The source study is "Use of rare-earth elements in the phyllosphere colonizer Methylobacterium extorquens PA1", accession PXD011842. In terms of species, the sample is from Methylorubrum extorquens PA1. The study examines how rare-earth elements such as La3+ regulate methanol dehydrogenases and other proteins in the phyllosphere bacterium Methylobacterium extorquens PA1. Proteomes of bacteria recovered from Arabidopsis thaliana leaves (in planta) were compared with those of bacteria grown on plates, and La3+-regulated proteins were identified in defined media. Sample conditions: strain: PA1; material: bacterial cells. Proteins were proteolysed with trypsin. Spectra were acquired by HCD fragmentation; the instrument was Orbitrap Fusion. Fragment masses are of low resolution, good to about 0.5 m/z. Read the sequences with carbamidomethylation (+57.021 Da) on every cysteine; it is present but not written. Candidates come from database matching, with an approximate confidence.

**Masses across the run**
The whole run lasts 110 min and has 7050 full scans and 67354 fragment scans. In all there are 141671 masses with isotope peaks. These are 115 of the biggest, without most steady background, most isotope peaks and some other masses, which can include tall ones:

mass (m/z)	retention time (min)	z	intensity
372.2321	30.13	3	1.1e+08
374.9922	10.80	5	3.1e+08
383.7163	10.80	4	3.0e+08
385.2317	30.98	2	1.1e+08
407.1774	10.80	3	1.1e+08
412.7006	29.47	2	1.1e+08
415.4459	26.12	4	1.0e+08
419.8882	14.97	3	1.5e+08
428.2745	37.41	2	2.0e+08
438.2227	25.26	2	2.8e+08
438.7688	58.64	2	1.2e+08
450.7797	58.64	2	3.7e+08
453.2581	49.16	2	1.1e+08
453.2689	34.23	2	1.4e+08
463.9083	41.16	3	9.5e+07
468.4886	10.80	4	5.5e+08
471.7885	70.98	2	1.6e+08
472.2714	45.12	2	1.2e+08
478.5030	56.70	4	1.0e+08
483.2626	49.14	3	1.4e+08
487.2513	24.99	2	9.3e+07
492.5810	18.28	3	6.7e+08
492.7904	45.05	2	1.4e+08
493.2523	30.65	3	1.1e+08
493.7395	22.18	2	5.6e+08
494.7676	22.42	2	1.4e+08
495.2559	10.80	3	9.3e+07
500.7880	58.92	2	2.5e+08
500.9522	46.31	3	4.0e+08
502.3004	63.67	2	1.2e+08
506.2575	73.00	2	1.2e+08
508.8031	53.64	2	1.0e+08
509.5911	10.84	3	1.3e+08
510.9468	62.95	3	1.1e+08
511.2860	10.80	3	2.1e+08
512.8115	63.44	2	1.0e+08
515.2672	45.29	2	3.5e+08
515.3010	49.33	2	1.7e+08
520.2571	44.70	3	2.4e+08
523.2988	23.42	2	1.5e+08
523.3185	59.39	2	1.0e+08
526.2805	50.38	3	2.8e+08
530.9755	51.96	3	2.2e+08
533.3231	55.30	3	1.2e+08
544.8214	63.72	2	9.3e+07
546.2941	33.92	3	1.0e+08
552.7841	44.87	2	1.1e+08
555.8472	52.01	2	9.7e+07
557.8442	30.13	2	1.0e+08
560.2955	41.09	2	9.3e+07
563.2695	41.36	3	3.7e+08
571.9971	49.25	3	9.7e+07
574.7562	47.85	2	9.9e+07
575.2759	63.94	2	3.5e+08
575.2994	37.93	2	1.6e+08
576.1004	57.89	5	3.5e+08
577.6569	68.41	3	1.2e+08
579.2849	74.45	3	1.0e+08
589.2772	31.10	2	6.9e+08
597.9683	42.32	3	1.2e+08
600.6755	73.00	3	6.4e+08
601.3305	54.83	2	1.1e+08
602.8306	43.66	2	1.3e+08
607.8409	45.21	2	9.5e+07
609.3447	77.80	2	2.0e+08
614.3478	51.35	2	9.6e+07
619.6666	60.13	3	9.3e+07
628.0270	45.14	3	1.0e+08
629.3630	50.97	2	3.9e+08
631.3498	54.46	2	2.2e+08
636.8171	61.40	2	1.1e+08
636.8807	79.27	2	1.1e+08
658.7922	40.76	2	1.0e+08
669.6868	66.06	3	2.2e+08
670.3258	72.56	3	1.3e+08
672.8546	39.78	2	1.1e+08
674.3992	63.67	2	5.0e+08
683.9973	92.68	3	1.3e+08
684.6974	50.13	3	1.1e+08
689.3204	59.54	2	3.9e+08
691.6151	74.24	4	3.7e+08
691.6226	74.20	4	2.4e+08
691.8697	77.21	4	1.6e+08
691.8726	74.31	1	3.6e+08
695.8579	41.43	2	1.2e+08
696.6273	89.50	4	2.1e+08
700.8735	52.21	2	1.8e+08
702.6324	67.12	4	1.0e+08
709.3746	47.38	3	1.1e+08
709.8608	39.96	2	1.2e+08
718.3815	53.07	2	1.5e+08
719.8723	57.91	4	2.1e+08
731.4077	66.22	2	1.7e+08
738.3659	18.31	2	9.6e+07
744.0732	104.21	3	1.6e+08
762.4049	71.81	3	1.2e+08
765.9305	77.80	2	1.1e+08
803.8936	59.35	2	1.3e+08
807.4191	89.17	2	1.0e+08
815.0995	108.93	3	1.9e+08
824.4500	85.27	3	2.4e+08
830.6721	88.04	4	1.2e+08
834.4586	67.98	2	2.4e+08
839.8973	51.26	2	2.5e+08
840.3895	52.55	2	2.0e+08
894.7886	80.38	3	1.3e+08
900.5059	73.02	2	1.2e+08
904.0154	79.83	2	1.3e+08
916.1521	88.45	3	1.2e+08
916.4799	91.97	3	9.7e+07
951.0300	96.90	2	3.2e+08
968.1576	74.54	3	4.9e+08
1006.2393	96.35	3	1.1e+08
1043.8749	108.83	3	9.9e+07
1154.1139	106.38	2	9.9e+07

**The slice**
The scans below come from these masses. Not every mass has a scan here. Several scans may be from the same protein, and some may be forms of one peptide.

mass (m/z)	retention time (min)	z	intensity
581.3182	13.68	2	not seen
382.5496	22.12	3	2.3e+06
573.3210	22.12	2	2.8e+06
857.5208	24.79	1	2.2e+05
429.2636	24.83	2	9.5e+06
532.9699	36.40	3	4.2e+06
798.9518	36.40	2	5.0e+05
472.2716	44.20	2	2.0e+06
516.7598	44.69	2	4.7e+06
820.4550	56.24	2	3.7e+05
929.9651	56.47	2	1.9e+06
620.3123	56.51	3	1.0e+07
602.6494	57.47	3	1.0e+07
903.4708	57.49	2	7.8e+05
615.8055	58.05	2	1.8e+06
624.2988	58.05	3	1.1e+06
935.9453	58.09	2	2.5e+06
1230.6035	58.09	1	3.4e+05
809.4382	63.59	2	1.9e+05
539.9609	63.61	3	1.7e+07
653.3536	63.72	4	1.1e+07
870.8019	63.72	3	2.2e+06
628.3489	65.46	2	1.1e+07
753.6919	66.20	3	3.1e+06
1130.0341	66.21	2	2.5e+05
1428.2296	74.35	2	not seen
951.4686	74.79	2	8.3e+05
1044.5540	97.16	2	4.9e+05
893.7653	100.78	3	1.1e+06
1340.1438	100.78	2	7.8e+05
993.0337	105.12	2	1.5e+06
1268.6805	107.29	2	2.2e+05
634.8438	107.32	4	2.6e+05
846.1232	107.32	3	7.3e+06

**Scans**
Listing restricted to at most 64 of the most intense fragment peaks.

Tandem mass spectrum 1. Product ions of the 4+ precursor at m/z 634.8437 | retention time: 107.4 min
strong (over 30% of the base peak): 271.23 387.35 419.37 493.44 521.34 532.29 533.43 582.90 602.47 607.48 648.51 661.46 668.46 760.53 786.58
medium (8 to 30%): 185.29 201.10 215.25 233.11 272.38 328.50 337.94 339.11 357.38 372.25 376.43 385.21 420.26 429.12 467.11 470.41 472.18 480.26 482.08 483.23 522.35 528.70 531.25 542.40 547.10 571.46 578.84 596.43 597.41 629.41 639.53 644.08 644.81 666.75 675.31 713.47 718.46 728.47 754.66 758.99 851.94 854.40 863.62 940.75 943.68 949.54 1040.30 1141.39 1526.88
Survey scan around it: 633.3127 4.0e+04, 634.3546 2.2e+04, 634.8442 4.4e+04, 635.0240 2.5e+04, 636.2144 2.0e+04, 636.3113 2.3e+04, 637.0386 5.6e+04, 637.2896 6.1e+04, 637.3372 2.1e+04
First choice: LQVEHPVTEMITGLDLVELMIR (highly likely, 90%)
Identified fragments: 419.37 -> y3 +MIR | 532.29 -> y4 +L | 661.46 -> y5 +E | 760.53 -> y6 +V | 470.41 -> b4 | 607.48 -> b5 +H | 582.90 -> b10²⁺ | 639.53 -> b11²⁺ +I | 718.46 -> b13²⁺ +TG | 271.23 -> y2-NH3 | 786.58 -> b7-NH3

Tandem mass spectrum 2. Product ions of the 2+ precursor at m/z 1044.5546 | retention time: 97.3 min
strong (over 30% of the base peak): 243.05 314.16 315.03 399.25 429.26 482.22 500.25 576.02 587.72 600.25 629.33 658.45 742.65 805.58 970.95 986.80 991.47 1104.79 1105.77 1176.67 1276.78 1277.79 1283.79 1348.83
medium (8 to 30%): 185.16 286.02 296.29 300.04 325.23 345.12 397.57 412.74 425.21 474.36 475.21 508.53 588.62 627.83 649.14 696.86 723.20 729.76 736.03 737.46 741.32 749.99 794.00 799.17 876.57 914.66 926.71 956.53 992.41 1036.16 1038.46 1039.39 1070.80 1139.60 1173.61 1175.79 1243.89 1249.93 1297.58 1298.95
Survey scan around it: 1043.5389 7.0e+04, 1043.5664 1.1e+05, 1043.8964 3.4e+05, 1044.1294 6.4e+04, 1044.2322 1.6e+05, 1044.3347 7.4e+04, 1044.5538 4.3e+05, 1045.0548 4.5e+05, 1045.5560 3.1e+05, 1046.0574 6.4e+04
First choice: LEAIDAQATALDAFAIEGIR (almost certain, 99%)
Identified fragments: 345.12 -> y3 +GIR | 474.36 -> y4 +E | 658.45 -> y6 +AI | 805.58 -> y7 +F | 876.57 -> y8 +A | 991.47 -> y9 +D | 1104.79 -> y10 +L | 1175.79 -> y11 +A | 1276.78 -> y12 +T | 243.05 -> b2 +LE | 314.16 -> b3 +A | 741.32 -> b7 | 1283.79 -> b13 | 296.29 -> b3-H2O | 992.41 -> y9+i

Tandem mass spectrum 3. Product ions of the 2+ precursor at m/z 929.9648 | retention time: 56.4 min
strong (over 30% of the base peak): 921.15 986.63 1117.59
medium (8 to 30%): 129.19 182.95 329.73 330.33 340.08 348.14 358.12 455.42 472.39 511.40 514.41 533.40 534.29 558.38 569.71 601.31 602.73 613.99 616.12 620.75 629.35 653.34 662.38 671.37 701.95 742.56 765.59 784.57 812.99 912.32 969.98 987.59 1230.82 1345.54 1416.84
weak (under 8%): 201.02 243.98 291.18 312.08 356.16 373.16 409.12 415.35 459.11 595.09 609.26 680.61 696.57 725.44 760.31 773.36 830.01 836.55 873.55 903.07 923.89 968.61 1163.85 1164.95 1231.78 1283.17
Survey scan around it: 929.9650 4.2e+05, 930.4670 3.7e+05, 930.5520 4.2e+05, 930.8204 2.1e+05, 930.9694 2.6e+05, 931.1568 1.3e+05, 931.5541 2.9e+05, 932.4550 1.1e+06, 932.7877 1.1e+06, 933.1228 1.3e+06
First choice: EAELADLMPVKENAGSGK (almost certain, 99%)
Identified fragments: 291.18 -> y3 +SGK | 348.14 -> y4 +G | 533.40 -> y6 +NA | 662.38 -> y7 +E | 986.63 -> y10 +PVK | 1117.59 -> y11 +M | 1230.82 -> y12 +L | 616.12 -> y12²⁺ | 1345.54 -> y13 +D | 1416.84 -> y14 +A | 765.59 -> y15²⁺ +L | 830.01 -> y16²⁺ +E | 201.02 -> b2 +EA | 514.41 -> b5 +ELA | 629.35 -> b6 +D | 742.56 -> b7 +L | 873.55 -> b8 +M | 129.19 -> y1-H2O | 773.36 -> y8-NH3 | 968.61 -> y10-H2O | 182.95 -> b2-H2O | 312.08 -> b3-H2O | 725.44 -> b7-NH3 | 415.35 -> a4 | 601.31 -> a6 | 330.33 -> b3 or y4-H2O | 921.15 -> prec-H2O²⁺ | 987.59 -> y10+i | 1231.78 -> y12+i

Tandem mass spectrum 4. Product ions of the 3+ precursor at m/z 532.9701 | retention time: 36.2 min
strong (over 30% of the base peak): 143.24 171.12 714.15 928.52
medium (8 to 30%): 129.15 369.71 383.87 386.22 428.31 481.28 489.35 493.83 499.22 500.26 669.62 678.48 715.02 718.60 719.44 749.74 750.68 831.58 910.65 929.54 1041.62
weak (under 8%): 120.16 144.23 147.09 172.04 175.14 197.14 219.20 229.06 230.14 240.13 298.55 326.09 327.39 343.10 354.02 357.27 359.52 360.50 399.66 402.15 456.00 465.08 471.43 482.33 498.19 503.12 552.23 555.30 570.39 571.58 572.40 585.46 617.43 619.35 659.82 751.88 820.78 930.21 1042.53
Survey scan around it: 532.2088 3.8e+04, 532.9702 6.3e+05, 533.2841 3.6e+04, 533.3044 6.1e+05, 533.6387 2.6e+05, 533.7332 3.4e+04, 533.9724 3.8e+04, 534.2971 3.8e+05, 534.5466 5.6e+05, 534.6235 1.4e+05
First choice: VAAGEKLPLTQDQVK (almost certain, 99%)
Identified fragments: 147.09 -> y1 +K | 489.35 -> y4 +DQV | 617.43 -> y5 +Q | 718.60 -> y6 +T | 831.58 -> y7 +L | 928.52 -> y8 +P | 465.08 -> y8²⁺ | 1041.62 -> y9 +L | 585.46 -> y10²⁺ +K | 678.48 -> y12²⁺ +GE | 714.15 -> y13²⁺ +A | 749.74 -> y14²⁺ +A | 171.12 -> b2 +VA | 428.31 -> b5 +AGE | 383.87 -> b8²⁺ +KLP | 129.15 -> y1-H2O | 357.27 -> y3-NH3 | 471.43 -> y4-H2O | 910.65 -> y8-H2O | 143.24 -> a2 | 669.62 -> b7 or y12-H2O²⁺ | 719.44 -> y6+i | 929.54 -> y8+i | 1042.53 -> y9+i

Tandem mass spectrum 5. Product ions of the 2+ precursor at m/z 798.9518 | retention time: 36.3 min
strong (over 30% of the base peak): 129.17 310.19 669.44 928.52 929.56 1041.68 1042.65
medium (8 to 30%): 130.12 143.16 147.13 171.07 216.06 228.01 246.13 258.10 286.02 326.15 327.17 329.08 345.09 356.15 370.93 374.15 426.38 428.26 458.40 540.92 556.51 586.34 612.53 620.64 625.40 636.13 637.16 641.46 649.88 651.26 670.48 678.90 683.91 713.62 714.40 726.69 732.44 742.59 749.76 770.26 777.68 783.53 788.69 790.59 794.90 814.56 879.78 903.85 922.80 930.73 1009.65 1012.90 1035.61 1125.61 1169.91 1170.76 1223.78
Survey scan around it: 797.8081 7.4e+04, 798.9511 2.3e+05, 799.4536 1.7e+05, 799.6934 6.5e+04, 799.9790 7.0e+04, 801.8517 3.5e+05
The same neutral mass as scan 4, in a different charge state and at about the same time. Recurring here: scan 4's b2, b5, y1, y8, y9 and y14²⁺.
First choice: VAAGEKLPLTQDQVK (almost certain, 99%)
Identified fragments: 147.13 -> y1 +K | 246.13 -> y2 +V | 374.15 -> y3 +Q | 928.52 -> y8 | 1041.68 -> y9 +L | 649.88 -> y11²⁺ +EK | 749.76 -> y14²⁺ +AAG | 171.07 -> b2 +VA | 428.26 -> b5 +AGE | 669.44 -> b7 +KL | 1223.78 -> b12 | 612.53 -> b12²⁺ | 129.17 -> y1-H2O | 143.16 -> a2 | 670.48 -> b7+i

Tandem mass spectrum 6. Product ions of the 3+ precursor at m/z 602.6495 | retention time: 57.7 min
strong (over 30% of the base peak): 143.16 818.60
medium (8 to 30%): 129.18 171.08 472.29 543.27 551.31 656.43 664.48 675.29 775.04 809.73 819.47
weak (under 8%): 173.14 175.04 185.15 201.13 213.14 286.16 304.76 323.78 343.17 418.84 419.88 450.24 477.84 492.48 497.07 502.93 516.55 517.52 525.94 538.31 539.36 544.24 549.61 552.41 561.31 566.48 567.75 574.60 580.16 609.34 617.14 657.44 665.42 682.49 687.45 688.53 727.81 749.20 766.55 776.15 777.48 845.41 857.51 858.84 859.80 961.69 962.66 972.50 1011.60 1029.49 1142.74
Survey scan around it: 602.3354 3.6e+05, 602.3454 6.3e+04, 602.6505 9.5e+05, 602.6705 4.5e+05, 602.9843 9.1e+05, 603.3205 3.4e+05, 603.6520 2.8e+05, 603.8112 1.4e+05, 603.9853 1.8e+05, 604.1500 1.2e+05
First choice: GISGQMRDPSLLTFQR (almost certain, 99%)
Identified fragments: 175.04 -> y1 +R | 450.24 -> y3 +FQ | 551.31 -> y4 +T | 664.48 -> y5 +L | 777.48 -> y6 +L | 961.69 -> y8 +PS | 682.49 -> y11²⁺ +MRD | 775.04 -> y13²⁺ +GQ | 818.60 -> y14²⁺ +S | 171.08 -> b2 +GI | 845.41 -> b8 | 1029.49 -> b10 +PS | 286.16 -> y2-NH3 | 143.16 -> a2 | 809.73 -> y14-H2O²⁺ or y14-NH3²⁺ | 552.41 -> y4+i | 665.42 -> y5+i

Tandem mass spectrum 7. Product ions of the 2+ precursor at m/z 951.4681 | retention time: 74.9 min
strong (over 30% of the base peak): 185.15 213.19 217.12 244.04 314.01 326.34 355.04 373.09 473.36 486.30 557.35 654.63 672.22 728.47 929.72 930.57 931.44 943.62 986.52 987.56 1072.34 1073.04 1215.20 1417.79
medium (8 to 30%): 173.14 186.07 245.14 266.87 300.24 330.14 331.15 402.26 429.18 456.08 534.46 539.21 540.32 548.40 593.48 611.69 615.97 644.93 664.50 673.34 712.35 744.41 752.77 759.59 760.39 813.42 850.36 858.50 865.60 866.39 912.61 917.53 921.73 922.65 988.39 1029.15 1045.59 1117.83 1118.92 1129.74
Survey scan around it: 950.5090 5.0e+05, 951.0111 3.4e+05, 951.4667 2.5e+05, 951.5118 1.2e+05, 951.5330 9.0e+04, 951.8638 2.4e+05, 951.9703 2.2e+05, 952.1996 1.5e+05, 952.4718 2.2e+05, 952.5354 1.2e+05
Against scan 3, the neutral mass is about 43.01 Da heavier. The peaks in common include scan 3's y10 and y12²⁺. Shifted by that mass: scan 3's b2 to 244.04, b5 to 557.35, b6 to 672.22.
First choice: [Carbamyl]-EAELADLMPVKENAGSGK (highly likely, 90%)
Identified fragments: 986.52 -> y10 | 615.97 -> y12²⁺ +LM | 865.60 -> y17²⁺ | 173.14 -> b1 +[Carbamyl]-E | 244.04 -> b2 +A | 373.09 -> b3 +E | 486.30 -> b4 +L | 557.35 -> b5 +A | 672.22 -> b6 +D | 330.14 -> y4-H2O | 402.26 -> y5-NH3 | 664.50 -> y13-H2O²⁺ | 355.04 -> b3-H2O | 539.21 -> b5-H2O

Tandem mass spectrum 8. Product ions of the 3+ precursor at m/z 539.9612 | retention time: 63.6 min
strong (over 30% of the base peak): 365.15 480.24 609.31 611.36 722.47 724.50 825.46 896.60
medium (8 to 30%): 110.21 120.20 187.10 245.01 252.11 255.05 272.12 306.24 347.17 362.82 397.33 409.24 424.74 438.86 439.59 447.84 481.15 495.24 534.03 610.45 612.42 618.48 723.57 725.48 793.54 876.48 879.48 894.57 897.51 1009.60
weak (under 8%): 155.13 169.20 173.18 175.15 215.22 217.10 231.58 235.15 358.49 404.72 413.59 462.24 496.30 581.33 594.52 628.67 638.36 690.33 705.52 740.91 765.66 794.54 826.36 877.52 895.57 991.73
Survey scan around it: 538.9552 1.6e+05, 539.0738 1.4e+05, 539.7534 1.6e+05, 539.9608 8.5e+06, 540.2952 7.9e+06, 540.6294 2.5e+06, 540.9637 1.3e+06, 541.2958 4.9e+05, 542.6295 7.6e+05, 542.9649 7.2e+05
First choice: HNIPFLATLMAHPR (almost certain, 99%)
Identified fragments: 175.15 -> y1 +R | 272.12 -> y2 +P | 409.24 -> y3 +H | 480.24 -> y4 +A | 611.36 -> y5 +M | 306.24 -> y5²⁺ | 724.50 -> y6 +L | 362.82 -> y6²⁺ | 825.46 -> y7 +T | 413.59 -> y7²⁺ | 896.60 -> y8 +A | 1009.60 -> y9 +L | 740.91 -> y13²⁺ | 252.11 -> b2 +HN | 365.15 -> b3 +I | 609.31 -> b5 +PF | 793.54 -> b7 +LA | 397.33 -> b7²⁺ | 894.57 -> b8 +T | 447.84 -> b8²⁺ | 879.48 -> y8-NH3 | 618.48 -> y11-H2O²⁺ | 235.15 -> b2-NH3 | 347.17 -> b3-H2O | 705.52 -> b6-NH3 | 876.48 -> b8-H2O | 438.86 -> b8-H2O²⁺ | 581.33 -> a5 | 722.47 -> b6 or b13²⁺ | 534.03 -> prec-H2O³⁺ | 110.21 -> immonium H | 120.20 -> immonium F | 481.15 -> y4+i | 610.45 -> b5+i | 612.42 -> y5+i | 725.48 -> y6+i | 794.54 -> b7+i | 826.36 -> y7+i | 895.57 -> b8+i | 897.51 -> y8+i

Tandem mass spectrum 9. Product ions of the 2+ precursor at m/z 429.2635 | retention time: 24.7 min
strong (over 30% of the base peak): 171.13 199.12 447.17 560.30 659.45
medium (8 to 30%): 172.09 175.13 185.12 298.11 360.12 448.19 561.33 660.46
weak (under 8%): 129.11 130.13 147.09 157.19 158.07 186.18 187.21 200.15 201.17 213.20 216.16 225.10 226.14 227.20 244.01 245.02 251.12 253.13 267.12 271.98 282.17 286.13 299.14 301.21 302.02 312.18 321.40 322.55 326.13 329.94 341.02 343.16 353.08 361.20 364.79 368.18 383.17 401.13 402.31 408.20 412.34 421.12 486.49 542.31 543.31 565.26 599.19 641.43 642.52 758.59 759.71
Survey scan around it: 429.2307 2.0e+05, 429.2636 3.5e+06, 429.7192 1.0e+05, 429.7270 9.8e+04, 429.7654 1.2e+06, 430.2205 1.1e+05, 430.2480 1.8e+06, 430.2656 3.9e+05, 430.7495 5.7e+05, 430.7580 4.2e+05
First choice: VVVLSGQR (almost certain, 99%)
Identified fragments: 175.13 -> y1 +R | 360.12 -> y3 +GQ | 447.17 -> y4 +S | 560.30 -> y5 +L | 659.45 -> y6 +V | 758.59 -> y7 +V | 199.12 -> b2 +VV | 298.11 -> b3 +V | 286.13 -> y2-NH3 | 343.16 -> y3-NH3 | 542.31 -> y5-H2O | 543.31 -> y5-NH3 | 641.43 -> y6-H2O | 171.13 -> a2 | 361.20 -> y3+i | 448.19 -> y4+i | 561.33 -> y5+i | 660.46 -> y6+i | 759.71 -> y7+i

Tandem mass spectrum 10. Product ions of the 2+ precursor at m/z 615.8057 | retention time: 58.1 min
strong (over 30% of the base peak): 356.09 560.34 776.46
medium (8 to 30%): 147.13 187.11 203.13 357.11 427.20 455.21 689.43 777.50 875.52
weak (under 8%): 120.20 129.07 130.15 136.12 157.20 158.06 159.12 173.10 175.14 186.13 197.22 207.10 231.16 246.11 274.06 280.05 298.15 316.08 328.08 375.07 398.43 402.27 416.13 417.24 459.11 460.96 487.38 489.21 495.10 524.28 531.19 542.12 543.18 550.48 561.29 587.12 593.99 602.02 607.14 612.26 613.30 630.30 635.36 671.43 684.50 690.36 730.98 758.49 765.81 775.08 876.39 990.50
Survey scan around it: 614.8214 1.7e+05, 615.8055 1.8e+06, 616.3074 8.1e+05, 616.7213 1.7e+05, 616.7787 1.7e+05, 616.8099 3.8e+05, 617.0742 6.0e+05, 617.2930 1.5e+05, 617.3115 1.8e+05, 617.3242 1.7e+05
First choice: [Gln->pyro-Glu]-QIMVSEGQEVK (almost certain, 99%)
Identified fragments: 147.13 -> y1 +K | 246.11 -> y2 +V | 560.34 -> y5 +GQE | 689.43 -> y6 +E | 776.46 -> y7 +S | 875.52 -> y8 +V | 356.09 -> b3 +[Gln->pyro-Glu]-QIM | 455.21 -> b4 +V | 129.07 -> y1-H2O | 207.10 -> b2-H2O | 524.28 -> b5-H2O | 197.22 -> a2 | 427.20 -> a4 | 357.11 -> b3+i | 561.29 -> y5+i | 690.36 -> y6+i | 777.50 -> y7+i | 876.39 -> y8+i

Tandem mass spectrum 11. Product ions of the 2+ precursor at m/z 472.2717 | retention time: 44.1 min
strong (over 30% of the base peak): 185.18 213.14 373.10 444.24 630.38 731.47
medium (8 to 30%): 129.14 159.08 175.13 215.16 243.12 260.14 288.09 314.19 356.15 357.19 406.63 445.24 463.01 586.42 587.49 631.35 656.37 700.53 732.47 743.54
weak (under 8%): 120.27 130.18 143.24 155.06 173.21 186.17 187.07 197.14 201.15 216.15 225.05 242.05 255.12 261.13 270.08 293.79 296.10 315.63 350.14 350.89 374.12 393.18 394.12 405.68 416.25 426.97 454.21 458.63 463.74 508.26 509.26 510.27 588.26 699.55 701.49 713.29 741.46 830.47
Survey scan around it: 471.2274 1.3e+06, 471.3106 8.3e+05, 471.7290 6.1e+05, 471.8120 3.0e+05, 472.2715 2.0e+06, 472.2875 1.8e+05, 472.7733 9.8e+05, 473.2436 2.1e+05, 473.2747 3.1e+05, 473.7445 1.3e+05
First choice: LVTWAPTR (highly likely, 95%)
Identified fragments: 175.13 -> y1 +R | 373.10 -> y3 +PT | 444.24 -> y4 +A | 630.38 -> y5 +W | 315.63 -> y5²⁺ | 731.47 -> y6 +T | 830.47 -> y7 +V | 213.14 -> b2 +LV | 314.19 -> b3 +T | 356.15 -> y3-NH3 | 713.29 -> y6-H2O | 357.19 -> y6-H2O²⁺ | 296.10 -> b3-H2O | 185.18 -> a2 | 741.46 -> a7 | 159.08 -> immonium W | 374.12 -> y3+i | 445.24 -> y4+i | 631.35 -> y5+i | 732.47 -> y6+i

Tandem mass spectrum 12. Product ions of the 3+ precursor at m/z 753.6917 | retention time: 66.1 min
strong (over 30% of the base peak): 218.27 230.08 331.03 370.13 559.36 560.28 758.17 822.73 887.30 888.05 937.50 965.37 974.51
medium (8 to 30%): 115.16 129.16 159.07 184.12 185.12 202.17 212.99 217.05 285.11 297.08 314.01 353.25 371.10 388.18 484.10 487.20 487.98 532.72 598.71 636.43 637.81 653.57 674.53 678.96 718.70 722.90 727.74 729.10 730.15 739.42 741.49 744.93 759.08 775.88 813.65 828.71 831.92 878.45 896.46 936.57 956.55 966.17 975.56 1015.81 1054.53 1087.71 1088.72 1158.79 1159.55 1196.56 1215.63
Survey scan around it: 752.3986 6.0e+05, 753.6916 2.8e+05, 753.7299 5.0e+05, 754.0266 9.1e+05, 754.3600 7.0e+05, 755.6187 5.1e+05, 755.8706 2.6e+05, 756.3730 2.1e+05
First choice: NDTGVEEGGEIAIHYDPMIAK (almost certain, 99%)
Identified fragments: 218.27 -> y2 +AK | 559.36 -> y5 +PMI | 674.53 -> y6 +D | 974.51 -> y8 +HY | 487.98 -> y8²⁺ | 1087.71 -> y9 +I | 1158.79 -> y10 +A | 636.43 -> y11²⁺ +I | 758.17 -> y14²⁺ +GGE | 822.73 -> y15²⁺ +E | 887.30 -> y16²⁺ +E | 936.57 -> y17²⁺ +V | 1015.81 -> y19²⁺ +TG | 230.08 -> b2 +ND | 388.18 -> b4 +TG | 487.20 -> b5 +V | 129.16 -> y1-H2O | 212.99 -> b2-NH3 | 370.13 -> b4-H2O | 202.17 -> a2 | 331.03 -> b3 or y3 | 965.37 -> y18²⁺ or b18²⁺ | 371.10 -> b4-H2O+i | 560.28 -> y5+i | 975.56 -> y8+i

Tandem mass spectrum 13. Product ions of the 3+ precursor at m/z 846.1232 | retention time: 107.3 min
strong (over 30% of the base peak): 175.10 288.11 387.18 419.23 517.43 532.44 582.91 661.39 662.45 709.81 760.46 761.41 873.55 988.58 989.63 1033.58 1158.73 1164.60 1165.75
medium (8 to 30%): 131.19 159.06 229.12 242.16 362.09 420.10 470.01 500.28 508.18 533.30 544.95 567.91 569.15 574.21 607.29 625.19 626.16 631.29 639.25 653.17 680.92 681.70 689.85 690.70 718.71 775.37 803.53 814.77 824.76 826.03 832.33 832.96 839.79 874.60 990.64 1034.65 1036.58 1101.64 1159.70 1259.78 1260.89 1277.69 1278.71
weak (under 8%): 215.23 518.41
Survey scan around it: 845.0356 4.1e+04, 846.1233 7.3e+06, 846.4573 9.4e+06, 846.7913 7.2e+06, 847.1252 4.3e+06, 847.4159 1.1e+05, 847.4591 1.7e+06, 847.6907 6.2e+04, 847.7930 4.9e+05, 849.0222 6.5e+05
Same neutral mass as scan 1, at another charge and at about the same time. Shared peaks include that scan's b5, b10²⁺, b11²⁺, b13²⁺, y3, y4, y5 and y6.
First choice: LQVEHPVTEMITGLDLVELMIR (almost certain, 99%)
Identified fragments: 175.10 -> y1 +R | 288.11 -> y2 +I | 419.23 -> y3 +M | 532.44 -> y4 +L | 661.39 -> y5 +E | 760.46 -> y6 +V | 873.55 -> y7 +L | 988.58 -> y8 +D | 1101.64 -> y9 +L | 1158.73 -> y10 +G | 1259.78 -> y11 +T | 242.16 -> b2 +LQ | 607.29 -> b5 +VEH | 803.53 -> b7 +PV | 1033.58 -> b9 +TE | 517.43 -> b9²⁺ | 1164.60 -> b10 +M | 582.91 -> b10²⁺ | 1277.69 -> b11 +I | 639.25 -> b11²⁺ | 718.71 -> b13²⁺ +TG | 832.33 -> b15²⁺ +LD | 680.92 -> b12-H2O²⁺ | 689.85 -> b12²⁺ or y18³⁺ | 420.10 -> y3+i | 533.30 -> y4+i | 662.45 -> y5+i | 761.41 -> y6+i | 874.60 -> y7+i | 989.63 -> y8+i | 1034.65 -> b9+i | 1159.70 -> y10+i | 1165.75 -> b10+i | 1260.89 -> y11+i | 1278.71 -> b11+i

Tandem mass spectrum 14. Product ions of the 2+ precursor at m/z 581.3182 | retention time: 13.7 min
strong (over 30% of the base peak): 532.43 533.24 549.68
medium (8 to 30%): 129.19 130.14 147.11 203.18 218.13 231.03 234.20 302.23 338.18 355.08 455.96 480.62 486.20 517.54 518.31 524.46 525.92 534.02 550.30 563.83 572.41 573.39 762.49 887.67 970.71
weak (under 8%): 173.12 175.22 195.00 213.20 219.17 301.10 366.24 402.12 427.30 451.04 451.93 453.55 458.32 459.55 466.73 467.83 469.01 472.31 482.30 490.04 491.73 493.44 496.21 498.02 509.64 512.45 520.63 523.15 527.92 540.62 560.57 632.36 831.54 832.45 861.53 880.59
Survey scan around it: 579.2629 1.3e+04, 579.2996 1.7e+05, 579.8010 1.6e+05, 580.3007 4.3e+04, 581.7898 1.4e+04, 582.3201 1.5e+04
First choice: no confident match

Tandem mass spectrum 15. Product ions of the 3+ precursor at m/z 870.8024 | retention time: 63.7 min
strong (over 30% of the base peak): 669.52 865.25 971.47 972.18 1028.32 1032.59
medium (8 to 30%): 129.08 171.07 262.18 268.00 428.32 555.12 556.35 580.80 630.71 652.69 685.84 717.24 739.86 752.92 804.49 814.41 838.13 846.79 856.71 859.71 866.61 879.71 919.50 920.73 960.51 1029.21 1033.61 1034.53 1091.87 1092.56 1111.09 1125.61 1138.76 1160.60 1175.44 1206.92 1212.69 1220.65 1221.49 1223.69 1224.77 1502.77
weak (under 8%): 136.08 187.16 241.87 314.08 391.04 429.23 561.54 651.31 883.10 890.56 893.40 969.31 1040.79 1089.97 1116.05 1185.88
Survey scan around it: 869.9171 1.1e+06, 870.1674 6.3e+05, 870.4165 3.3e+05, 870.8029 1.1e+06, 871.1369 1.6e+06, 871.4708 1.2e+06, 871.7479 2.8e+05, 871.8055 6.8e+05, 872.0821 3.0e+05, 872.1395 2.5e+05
Against scan 5, the neutral mass is about 1013.50 Da heavier. Recurring here: scan 5's b2, b5, b7 and b12. Moved by the same mass: scan 5's y1 to 1160.60 (y10 here).
First choice: VAAGEKLPLTQDQVKLDGWAVESR (almost certain, 99%)
Identified fragments: 262.18 -> y2 +SR | 561.54 -> y5 +AVE | 804.49 -> y7 +GW | 919.50 -> y8 +D | 1032.59 -> y9 +L | 1160.60 -> y10 +K | 580.80 -> y10²⁺ | 1502.77 -> y13 +DQV | 866.61 -> y15²⁺ +TQ | 971.47 -> y17²⁺ +PL | 1028.32 -> y18²⁺ +L | 1092.56 -> y19²⁺ +K | 1220.65 -> y22²⁺ +AGE | 814.41 -> y22³⁺ | 171.07 -> b2 +VA | 428.32 -> b5 +AGE | 556.35 -> b6 +K | 669.52 -> b7 +L | 879.71 -> b9 +PL | 555.12 -> b11²⁺ +TQ | 1223.69 -> b12 +D | 846.79 -> b16²⁺ | 1111.09 -> b21²⁺ | 1175.44 -> b22²⁺ +E | 651.31 -> b7-H2O | 865.25 -> prec-H2O³⁺ | 1033.61 -> y9+i

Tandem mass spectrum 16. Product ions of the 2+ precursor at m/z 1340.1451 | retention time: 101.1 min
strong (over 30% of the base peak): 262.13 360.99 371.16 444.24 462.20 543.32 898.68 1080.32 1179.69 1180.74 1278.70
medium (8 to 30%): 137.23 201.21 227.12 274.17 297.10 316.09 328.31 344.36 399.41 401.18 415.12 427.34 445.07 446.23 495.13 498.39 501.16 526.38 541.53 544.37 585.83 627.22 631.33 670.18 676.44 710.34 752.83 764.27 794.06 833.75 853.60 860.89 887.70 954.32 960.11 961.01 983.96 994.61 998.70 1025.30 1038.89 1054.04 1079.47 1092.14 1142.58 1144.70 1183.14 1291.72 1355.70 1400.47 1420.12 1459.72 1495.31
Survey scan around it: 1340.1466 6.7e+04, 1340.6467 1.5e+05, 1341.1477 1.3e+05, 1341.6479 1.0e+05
First choice: FNVTVDPDGDDLLVTFDDGTTAPVR (highly likely, 90%)
Identified fragments: 274.17 -> y2 +VR | 371.16 -> y3 +P | 543.32 -> y5 +TA | 1179.69 -> y11 | 1278.70 -> y12 +V | 752.83 -> y14²⁺ +LL | 262.13 -> b2 +FN | 360.99 -> b3 +V | 462.20 -> b4 +T | 676.44 -> b6 +VD | 526.38 -> y5-NH3 | 444.24 -> b4-H2O | 1180.74 -> y11+i

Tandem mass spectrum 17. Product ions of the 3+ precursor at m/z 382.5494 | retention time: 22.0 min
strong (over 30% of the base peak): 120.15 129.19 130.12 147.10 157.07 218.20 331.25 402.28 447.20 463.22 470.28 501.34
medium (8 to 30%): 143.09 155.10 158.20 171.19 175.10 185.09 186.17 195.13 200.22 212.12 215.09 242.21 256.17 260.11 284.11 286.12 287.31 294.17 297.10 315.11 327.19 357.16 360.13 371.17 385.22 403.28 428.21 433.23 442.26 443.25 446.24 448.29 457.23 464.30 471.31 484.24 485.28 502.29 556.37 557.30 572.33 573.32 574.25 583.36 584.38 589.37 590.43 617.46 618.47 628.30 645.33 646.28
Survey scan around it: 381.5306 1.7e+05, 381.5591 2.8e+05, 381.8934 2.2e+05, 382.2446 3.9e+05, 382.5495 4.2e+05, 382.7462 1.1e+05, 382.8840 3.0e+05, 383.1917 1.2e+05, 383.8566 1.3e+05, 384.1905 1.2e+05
First choice: KMGEQAVALAK (almost certain, 99%)
Identified fragments: 147.10 -> y1 +K | 218.20 -> y2 +A | 331.25 -> y3 +L | 402.28 -> y4 +A | 501.34 -> y5 +V | 572.33 -> y6 +A | 260.11 -> b2 +KM | 446.24 -> b4 +GE | 574.25 -> b5 +Q | 645.33 -> b6 +A | 129.19 -> y1-H2O | 385.22 -> y4-NH3 | 428.21 -> b4-H2O | 403.28 -> y4+i | 646.28 -> b6+i

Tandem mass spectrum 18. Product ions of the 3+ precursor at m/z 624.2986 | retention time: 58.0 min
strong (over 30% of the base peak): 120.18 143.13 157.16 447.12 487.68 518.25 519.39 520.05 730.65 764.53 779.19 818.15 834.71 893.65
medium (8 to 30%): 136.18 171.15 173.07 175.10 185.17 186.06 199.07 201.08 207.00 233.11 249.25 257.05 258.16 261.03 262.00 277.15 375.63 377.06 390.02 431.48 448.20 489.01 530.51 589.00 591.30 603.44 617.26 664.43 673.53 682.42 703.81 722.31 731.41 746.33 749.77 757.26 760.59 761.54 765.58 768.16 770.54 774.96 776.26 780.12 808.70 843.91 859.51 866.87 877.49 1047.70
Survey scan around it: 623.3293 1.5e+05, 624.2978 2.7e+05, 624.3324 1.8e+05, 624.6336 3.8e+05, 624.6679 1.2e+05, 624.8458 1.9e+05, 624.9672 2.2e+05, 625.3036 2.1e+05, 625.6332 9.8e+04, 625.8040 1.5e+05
First choice: AVNYDSAGTVEFVAGQDK (almost certain, 99%)
Identified fragments: 447.12 -> y4 | 518.25 -> y5 +A | 617.26 -> y6 +V | 764.53 -> y7 +F | 893.65 -> y8 +E | 171.15 -> b2 +AV | 746.33 -> y7-H2O | 143.13 -> a2 | 120.18 -> immonium F | 136.18 -> immonium Y | 519.39 -> y5+i | 765.58 -> y7+i

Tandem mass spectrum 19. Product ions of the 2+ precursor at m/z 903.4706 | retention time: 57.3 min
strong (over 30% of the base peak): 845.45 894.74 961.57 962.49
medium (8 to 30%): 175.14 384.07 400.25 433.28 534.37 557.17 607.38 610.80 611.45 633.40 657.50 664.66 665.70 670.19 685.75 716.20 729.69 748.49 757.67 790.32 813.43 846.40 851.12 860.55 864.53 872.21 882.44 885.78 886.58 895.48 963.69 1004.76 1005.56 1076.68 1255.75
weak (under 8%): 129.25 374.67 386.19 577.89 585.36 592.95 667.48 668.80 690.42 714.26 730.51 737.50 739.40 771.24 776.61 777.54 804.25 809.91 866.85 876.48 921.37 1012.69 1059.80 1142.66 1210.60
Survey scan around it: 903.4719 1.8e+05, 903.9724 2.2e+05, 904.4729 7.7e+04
Same neutral mass as scan 6, at another charge and at about the same time. Recurring here: scan 6's b8, y1, y6 and y8.
First choice: GISGQMRDPSLLTFQR (highly likely, 90%)
Identified fragments: 175.14 -> y1 +R | 777.54 -> y6 | 864.53 -> y7 +S | 961.57 -> y8 +P | 1076.68 -> y9 +D | 845.45 -> b8 | 1142.66 -> b11 +PSL | 1255.75 -> b12 +L | 433.28 -> y3-NH3 | 534.37 -> y4-NH3 | 737.50 -> y12-H2O²⁺ | 557.17 -> b6-NH3 | 894.74 -> prec-H2O²⁺ | 846.40 -> b8+i | 962.49 -> y8+i

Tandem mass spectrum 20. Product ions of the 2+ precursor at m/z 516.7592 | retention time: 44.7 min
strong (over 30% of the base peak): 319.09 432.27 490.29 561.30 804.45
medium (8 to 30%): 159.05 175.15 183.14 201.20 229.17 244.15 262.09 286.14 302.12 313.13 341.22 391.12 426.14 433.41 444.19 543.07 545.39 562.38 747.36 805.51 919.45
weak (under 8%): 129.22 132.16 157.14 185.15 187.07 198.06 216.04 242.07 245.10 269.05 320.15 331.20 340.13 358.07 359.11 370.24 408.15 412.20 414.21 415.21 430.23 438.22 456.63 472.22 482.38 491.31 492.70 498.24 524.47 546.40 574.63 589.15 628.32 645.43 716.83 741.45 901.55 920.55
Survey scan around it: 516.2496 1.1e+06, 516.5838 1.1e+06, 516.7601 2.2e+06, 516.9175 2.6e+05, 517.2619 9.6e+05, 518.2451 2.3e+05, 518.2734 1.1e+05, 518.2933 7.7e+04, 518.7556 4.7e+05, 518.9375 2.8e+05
Against scan 15, the neutral mass is about 1577.88 Da lighter. The peaks in common include scan 15's y2, y5, y7 and y8.
First choice: LDGWAVESR (almost certain, 99%)
Identified fragments: 175.15 -> y1 +R | 262.09 -> y2 +S | 391.12 -> y3 +E | 490.29 -> y4 +V | 561.30 -> y5 +A | 747.36 -> y6 +W | 804.45 -> y7 +G | 919.45 -> y8 +D | 229.17 -> b2 +LD | 286.14 -> b3 +G | 157.14 -> y1-H2O | 244.15 -> y2-H2O | 201.20 -> a2 | 444.19 -> a4 | 159.05 -> immonium W | 491.31 -> y4+i | 562.38 -> y5+i | 805.51 -> y7+i | 920.55 -> y8+i

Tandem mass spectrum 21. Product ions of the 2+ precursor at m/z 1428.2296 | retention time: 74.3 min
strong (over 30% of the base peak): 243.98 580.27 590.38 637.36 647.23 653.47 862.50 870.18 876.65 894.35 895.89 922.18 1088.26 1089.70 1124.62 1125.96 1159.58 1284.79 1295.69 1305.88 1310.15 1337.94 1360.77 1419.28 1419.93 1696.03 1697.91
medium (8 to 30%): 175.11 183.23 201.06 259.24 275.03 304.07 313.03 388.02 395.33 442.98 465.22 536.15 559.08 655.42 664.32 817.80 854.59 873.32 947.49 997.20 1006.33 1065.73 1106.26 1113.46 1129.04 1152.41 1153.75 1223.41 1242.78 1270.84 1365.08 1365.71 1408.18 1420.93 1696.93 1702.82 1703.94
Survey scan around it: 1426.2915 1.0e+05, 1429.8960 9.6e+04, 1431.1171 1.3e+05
First choice: LSTGFIKEEFPEGFIAPEPEGPVAHR via the M+1 peak (highly likely, 90%)
Identified fragments: 175.11 -> y1 +R | 862.50 -> y8 | 1159.58 -> y11 +APE | 1419.93 -> y13 +FI | 1702.82 -> y16 +PEG | 201.06 -> b2 +LS | 876.65 -> b8 | 1152.41 -> b10 +EF | 1696.03 -> b15 | 997.20 -> b18²⁺ +APE | 465.22 -> y4-NH3 | 183.23 -> b2-H2O | 1360.77 -> b12-H2O | 1124.62 -> a10 | 1420.93 -> y13+i | 1696.93 -> b15+i | 1703.94 -> y16+i

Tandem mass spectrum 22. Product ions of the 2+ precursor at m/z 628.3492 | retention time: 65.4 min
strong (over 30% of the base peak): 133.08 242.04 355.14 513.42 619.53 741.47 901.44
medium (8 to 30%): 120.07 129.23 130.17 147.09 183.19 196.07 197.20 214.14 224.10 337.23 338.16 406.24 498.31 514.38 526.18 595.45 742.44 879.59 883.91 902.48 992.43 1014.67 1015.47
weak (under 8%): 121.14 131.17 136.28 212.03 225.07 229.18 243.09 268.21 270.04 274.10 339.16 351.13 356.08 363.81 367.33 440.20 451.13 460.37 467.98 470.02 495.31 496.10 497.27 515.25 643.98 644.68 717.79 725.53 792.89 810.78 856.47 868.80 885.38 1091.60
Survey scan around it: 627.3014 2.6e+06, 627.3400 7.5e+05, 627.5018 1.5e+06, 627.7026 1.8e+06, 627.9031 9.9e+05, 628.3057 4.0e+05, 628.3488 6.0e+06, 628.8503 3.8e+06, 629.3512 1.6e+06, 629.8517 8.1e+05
First choice: QLLCPMPGLVK (almost certain, 99%)
Identified fragments: 147.09 -> y1 +K | 513.42 -> y5 | 741.47 -> y7 +PM | 901.44 -> y8 +C | 1014.67 -> y9 +L | 242.04 -> b2 +QL | 355.14 -> b3 +L | 130.17 -> y1-NH3 | 229.18 -> y2-NH3 | 495.31 -> y5-H2O | 224.10 -> b2-H2O | 337.23 -> b3-H2O | 338.16 -> b3-NH3 | 497.27 -> b4-H2O | 498.31 -> b4-NH3 | 879.59 -> b8-H2O | 992.43 -> b9-H2O | 1091.60 -> b10-H2O | 214.14 -> a2 | 619.53 -> prec-H2O²⁺ | 356.08 -> b3+i | 514.38 -> y5+i | 742.44 -> y7+i | 902.48 -> y8+i

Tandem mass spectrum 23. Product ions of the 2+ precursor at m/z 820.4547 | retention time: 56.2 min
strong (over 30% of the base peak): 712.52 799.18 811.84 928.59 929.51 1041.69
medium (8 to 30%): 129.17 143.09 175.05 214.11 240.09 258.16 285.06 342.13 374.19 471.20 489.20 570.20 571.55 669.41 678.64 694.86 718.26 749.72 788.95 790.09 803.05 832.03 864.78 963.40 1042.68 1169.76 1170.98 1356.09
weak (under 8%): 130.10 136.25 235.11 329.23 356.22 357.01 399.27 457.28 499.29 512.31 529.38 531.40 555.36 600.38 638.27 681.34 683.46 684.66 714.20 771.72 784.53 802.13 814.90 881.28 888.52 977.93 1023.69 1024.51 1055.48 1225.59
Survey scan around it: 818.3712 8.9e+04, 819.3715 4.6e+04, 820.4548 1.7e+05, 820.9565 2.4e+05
Relative to scan 5, this peptide measures about 43.01 Da heavier. The peaks in common include that scan's y3, y8, y9 and y14²⁺. Moved by the same mass: scan 5's b2 to 214.11, b5 to 471.20, b7 to 712.52.
First choice: [Carbamyl]-VAAGEKLPLTQDQVK (highly likely, 90%)
Identified fragments: 374.19 -> y3 +QVK | 489.20 -> y4 +D | 718.26 -> y6 +TQ | 928.59 -> y8 +PL | 1041.69 -> y9 +L | 1169.76 -> y10 +K | 678.64 -> y12²⁺ +GE | 714.20 -> y13²⁺ +A | 749.72 -> y14²⁺ +A | 143.09 -> b1 +[Carbamyl]-V | 214.11 -> b2 +A | 285.06 -> b3 +A | 342.13 -> b4 +G | 471.20 -> b5 +E | 712.52 -> b7 +KL | 129.17 -> y1-H2O | 356.22 -> y3-H2O | 600.38 -> y5-NH3 | 669.41 -> y12-H2O²⁺ | 811.84 -> prec-H2O²⁺ | 929.51 -> y8+i | 1042.68 -> y9+i

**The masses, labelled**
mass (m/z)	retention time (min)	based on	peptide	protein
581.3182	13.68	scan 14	unknown	-
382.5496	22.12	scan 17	KMGEQAVALAK	propionyl-CoA carboxylase (B7KT29)
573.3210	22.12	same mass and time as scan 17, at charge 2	KMGEQAVALAK	propionyl-CoA carboxylase (B7KT29)
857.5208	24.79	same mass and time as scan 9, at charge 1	VVVLSGQR	propionyl-CoA carboxylase (B7KT29)
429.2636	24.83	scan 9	VVVLSGQR	propionyl-CoA carboxylase (B7KT29)
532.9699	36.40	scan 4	VAAGEKLPLTQDQVK	propionyl-CoA carboxylase (B7KT29)
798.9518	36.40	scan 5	VAAGEKLPLTQDQVK	propionyl-CoA carboxylase (B7KT29)
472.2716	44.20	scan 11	LVTWAPTR	propionyl-CoA carboxylase (B7KT29)
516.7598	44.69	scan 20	LDGWAVESR	propionyl-CoA carboxylase (B7KT29)
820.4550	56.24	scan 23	[Carbamyl]-VAAGEKLPLTQDQVK	propionyl-CoA carboxylase (B7KT29)
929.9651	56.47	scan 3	EAELADLMPVKENAGSGK	propionyl-CoA carboxylase (B7KT29)
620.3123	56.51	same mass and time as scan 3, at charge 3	EAELADLMPVKENAGSGK	propionyl-CoA carboxylase (B7KT29)
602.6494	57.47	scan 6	GISGQMRDPSLLTFQR	propionyl-CoA carboxylase (B7KT29)
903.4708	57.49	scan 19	GISGQMRDPSLLTFQR	propionyl-CoA carboxylase (B7KT29)
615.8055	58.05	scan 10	[Gln->pyro-Glu]-QIMVSEGQEVK	propionyl-CoA carboxylase (B7KT29)
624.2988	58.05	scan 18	AVNYDSAGTVEFVAGQDK	propionyl-CoA carboxylase (B7KT29)
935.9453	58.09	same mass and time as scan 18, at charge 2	AVNYDSAGTVEFVAGQDK	propionyl-CoA carboxylase (B7KT29)
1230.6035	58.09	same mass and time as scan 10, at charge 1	[Gln->pyro-Glu]-QIMVSEGQEVK	propionyl-CoA carboxylase (B7KT29)
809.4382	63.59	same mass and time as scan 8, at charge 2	HNIPFLATLMAHPR	propionyl-CoA carboxylase (B7KT29)
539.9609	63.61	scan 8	HNIPFLATLMAHPR	propionyl-CoA carboxylase (B7KT29)
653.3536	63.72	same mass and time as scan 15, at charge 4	VAAGEKLPLTQDQVKLDGWAVESR	propionyl-CoA carboxylase (B7KT29)
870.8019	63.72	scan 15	VAAGEKLPLTQDQVKLDGWAVESR	propionyl-CoA carboxylase (B7KT29)
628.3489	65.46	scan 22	QLLCPMPGLVK	propionyl-CoA carboxylase (B7KT29)
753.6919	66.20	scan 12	NDTGVEEGGEIAIHYDPMIAK	propionyl-CoA carboxylase (B7KT29)
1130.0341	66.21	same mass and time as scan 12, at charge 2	NDTGVEEGGEIAIHYDPMIAK	propionyl-CoA carboxylase (B7KT29)
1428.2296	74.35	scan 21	LSTGFIKEEFPEGFIAPEPEGPVAHR via the M+1 peak	propionyl-CoA carboxylase (B7KT29)
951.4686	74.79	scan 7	[Carbamyl]-EAELADLMPVKENAGSGK	propionyl-CoA carboxylase (B7KT29)
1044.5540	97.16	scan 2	LEAIDAQATALDAFAIEGIR	propionyl-CoA carboxylase (B7KT29)
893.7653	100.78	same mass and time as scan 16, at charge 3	FNVTVDPDGDDLLVTFDDGTTAPVR	propionyl-CoA carboxylase (B7KT29)
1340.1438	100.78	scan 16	FNVTVDPDGDDLLVTFDDGTTAPVR	propionyl-CoA carboxylase (B7KT29)
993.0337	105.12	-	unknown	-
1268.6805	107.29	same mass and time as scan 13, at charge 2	LQVEHPVTEMITGLDLVELMIR	propionyl-CoA carboxylase (B7KT29)
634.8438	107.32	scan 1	LQVEHPVTEMITGLDLVELMIR	propionyl-CoA carboxylase (B7KT29)
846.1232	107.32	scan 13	LQVEHPVTEMITGLDLVELMIR	propionyl-CoA carboxylase (B7KT29)

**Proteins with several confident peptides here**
- Scans 1, 2, 3, 4, 5, 6, 7, 8, 9, 10, 11, 12, 13, 15, 16, 17, 18, 19, 20, 21, 22 and 23: 17 peptides of propionyl-CoA carboxylase (Mchl_3221, B7KT29, Methylorubrum extorquens). These scans cover residues 254-282, 293-338, 373-435, 441-466, 484-499, 502-534 and 582-621 of its 667 residues.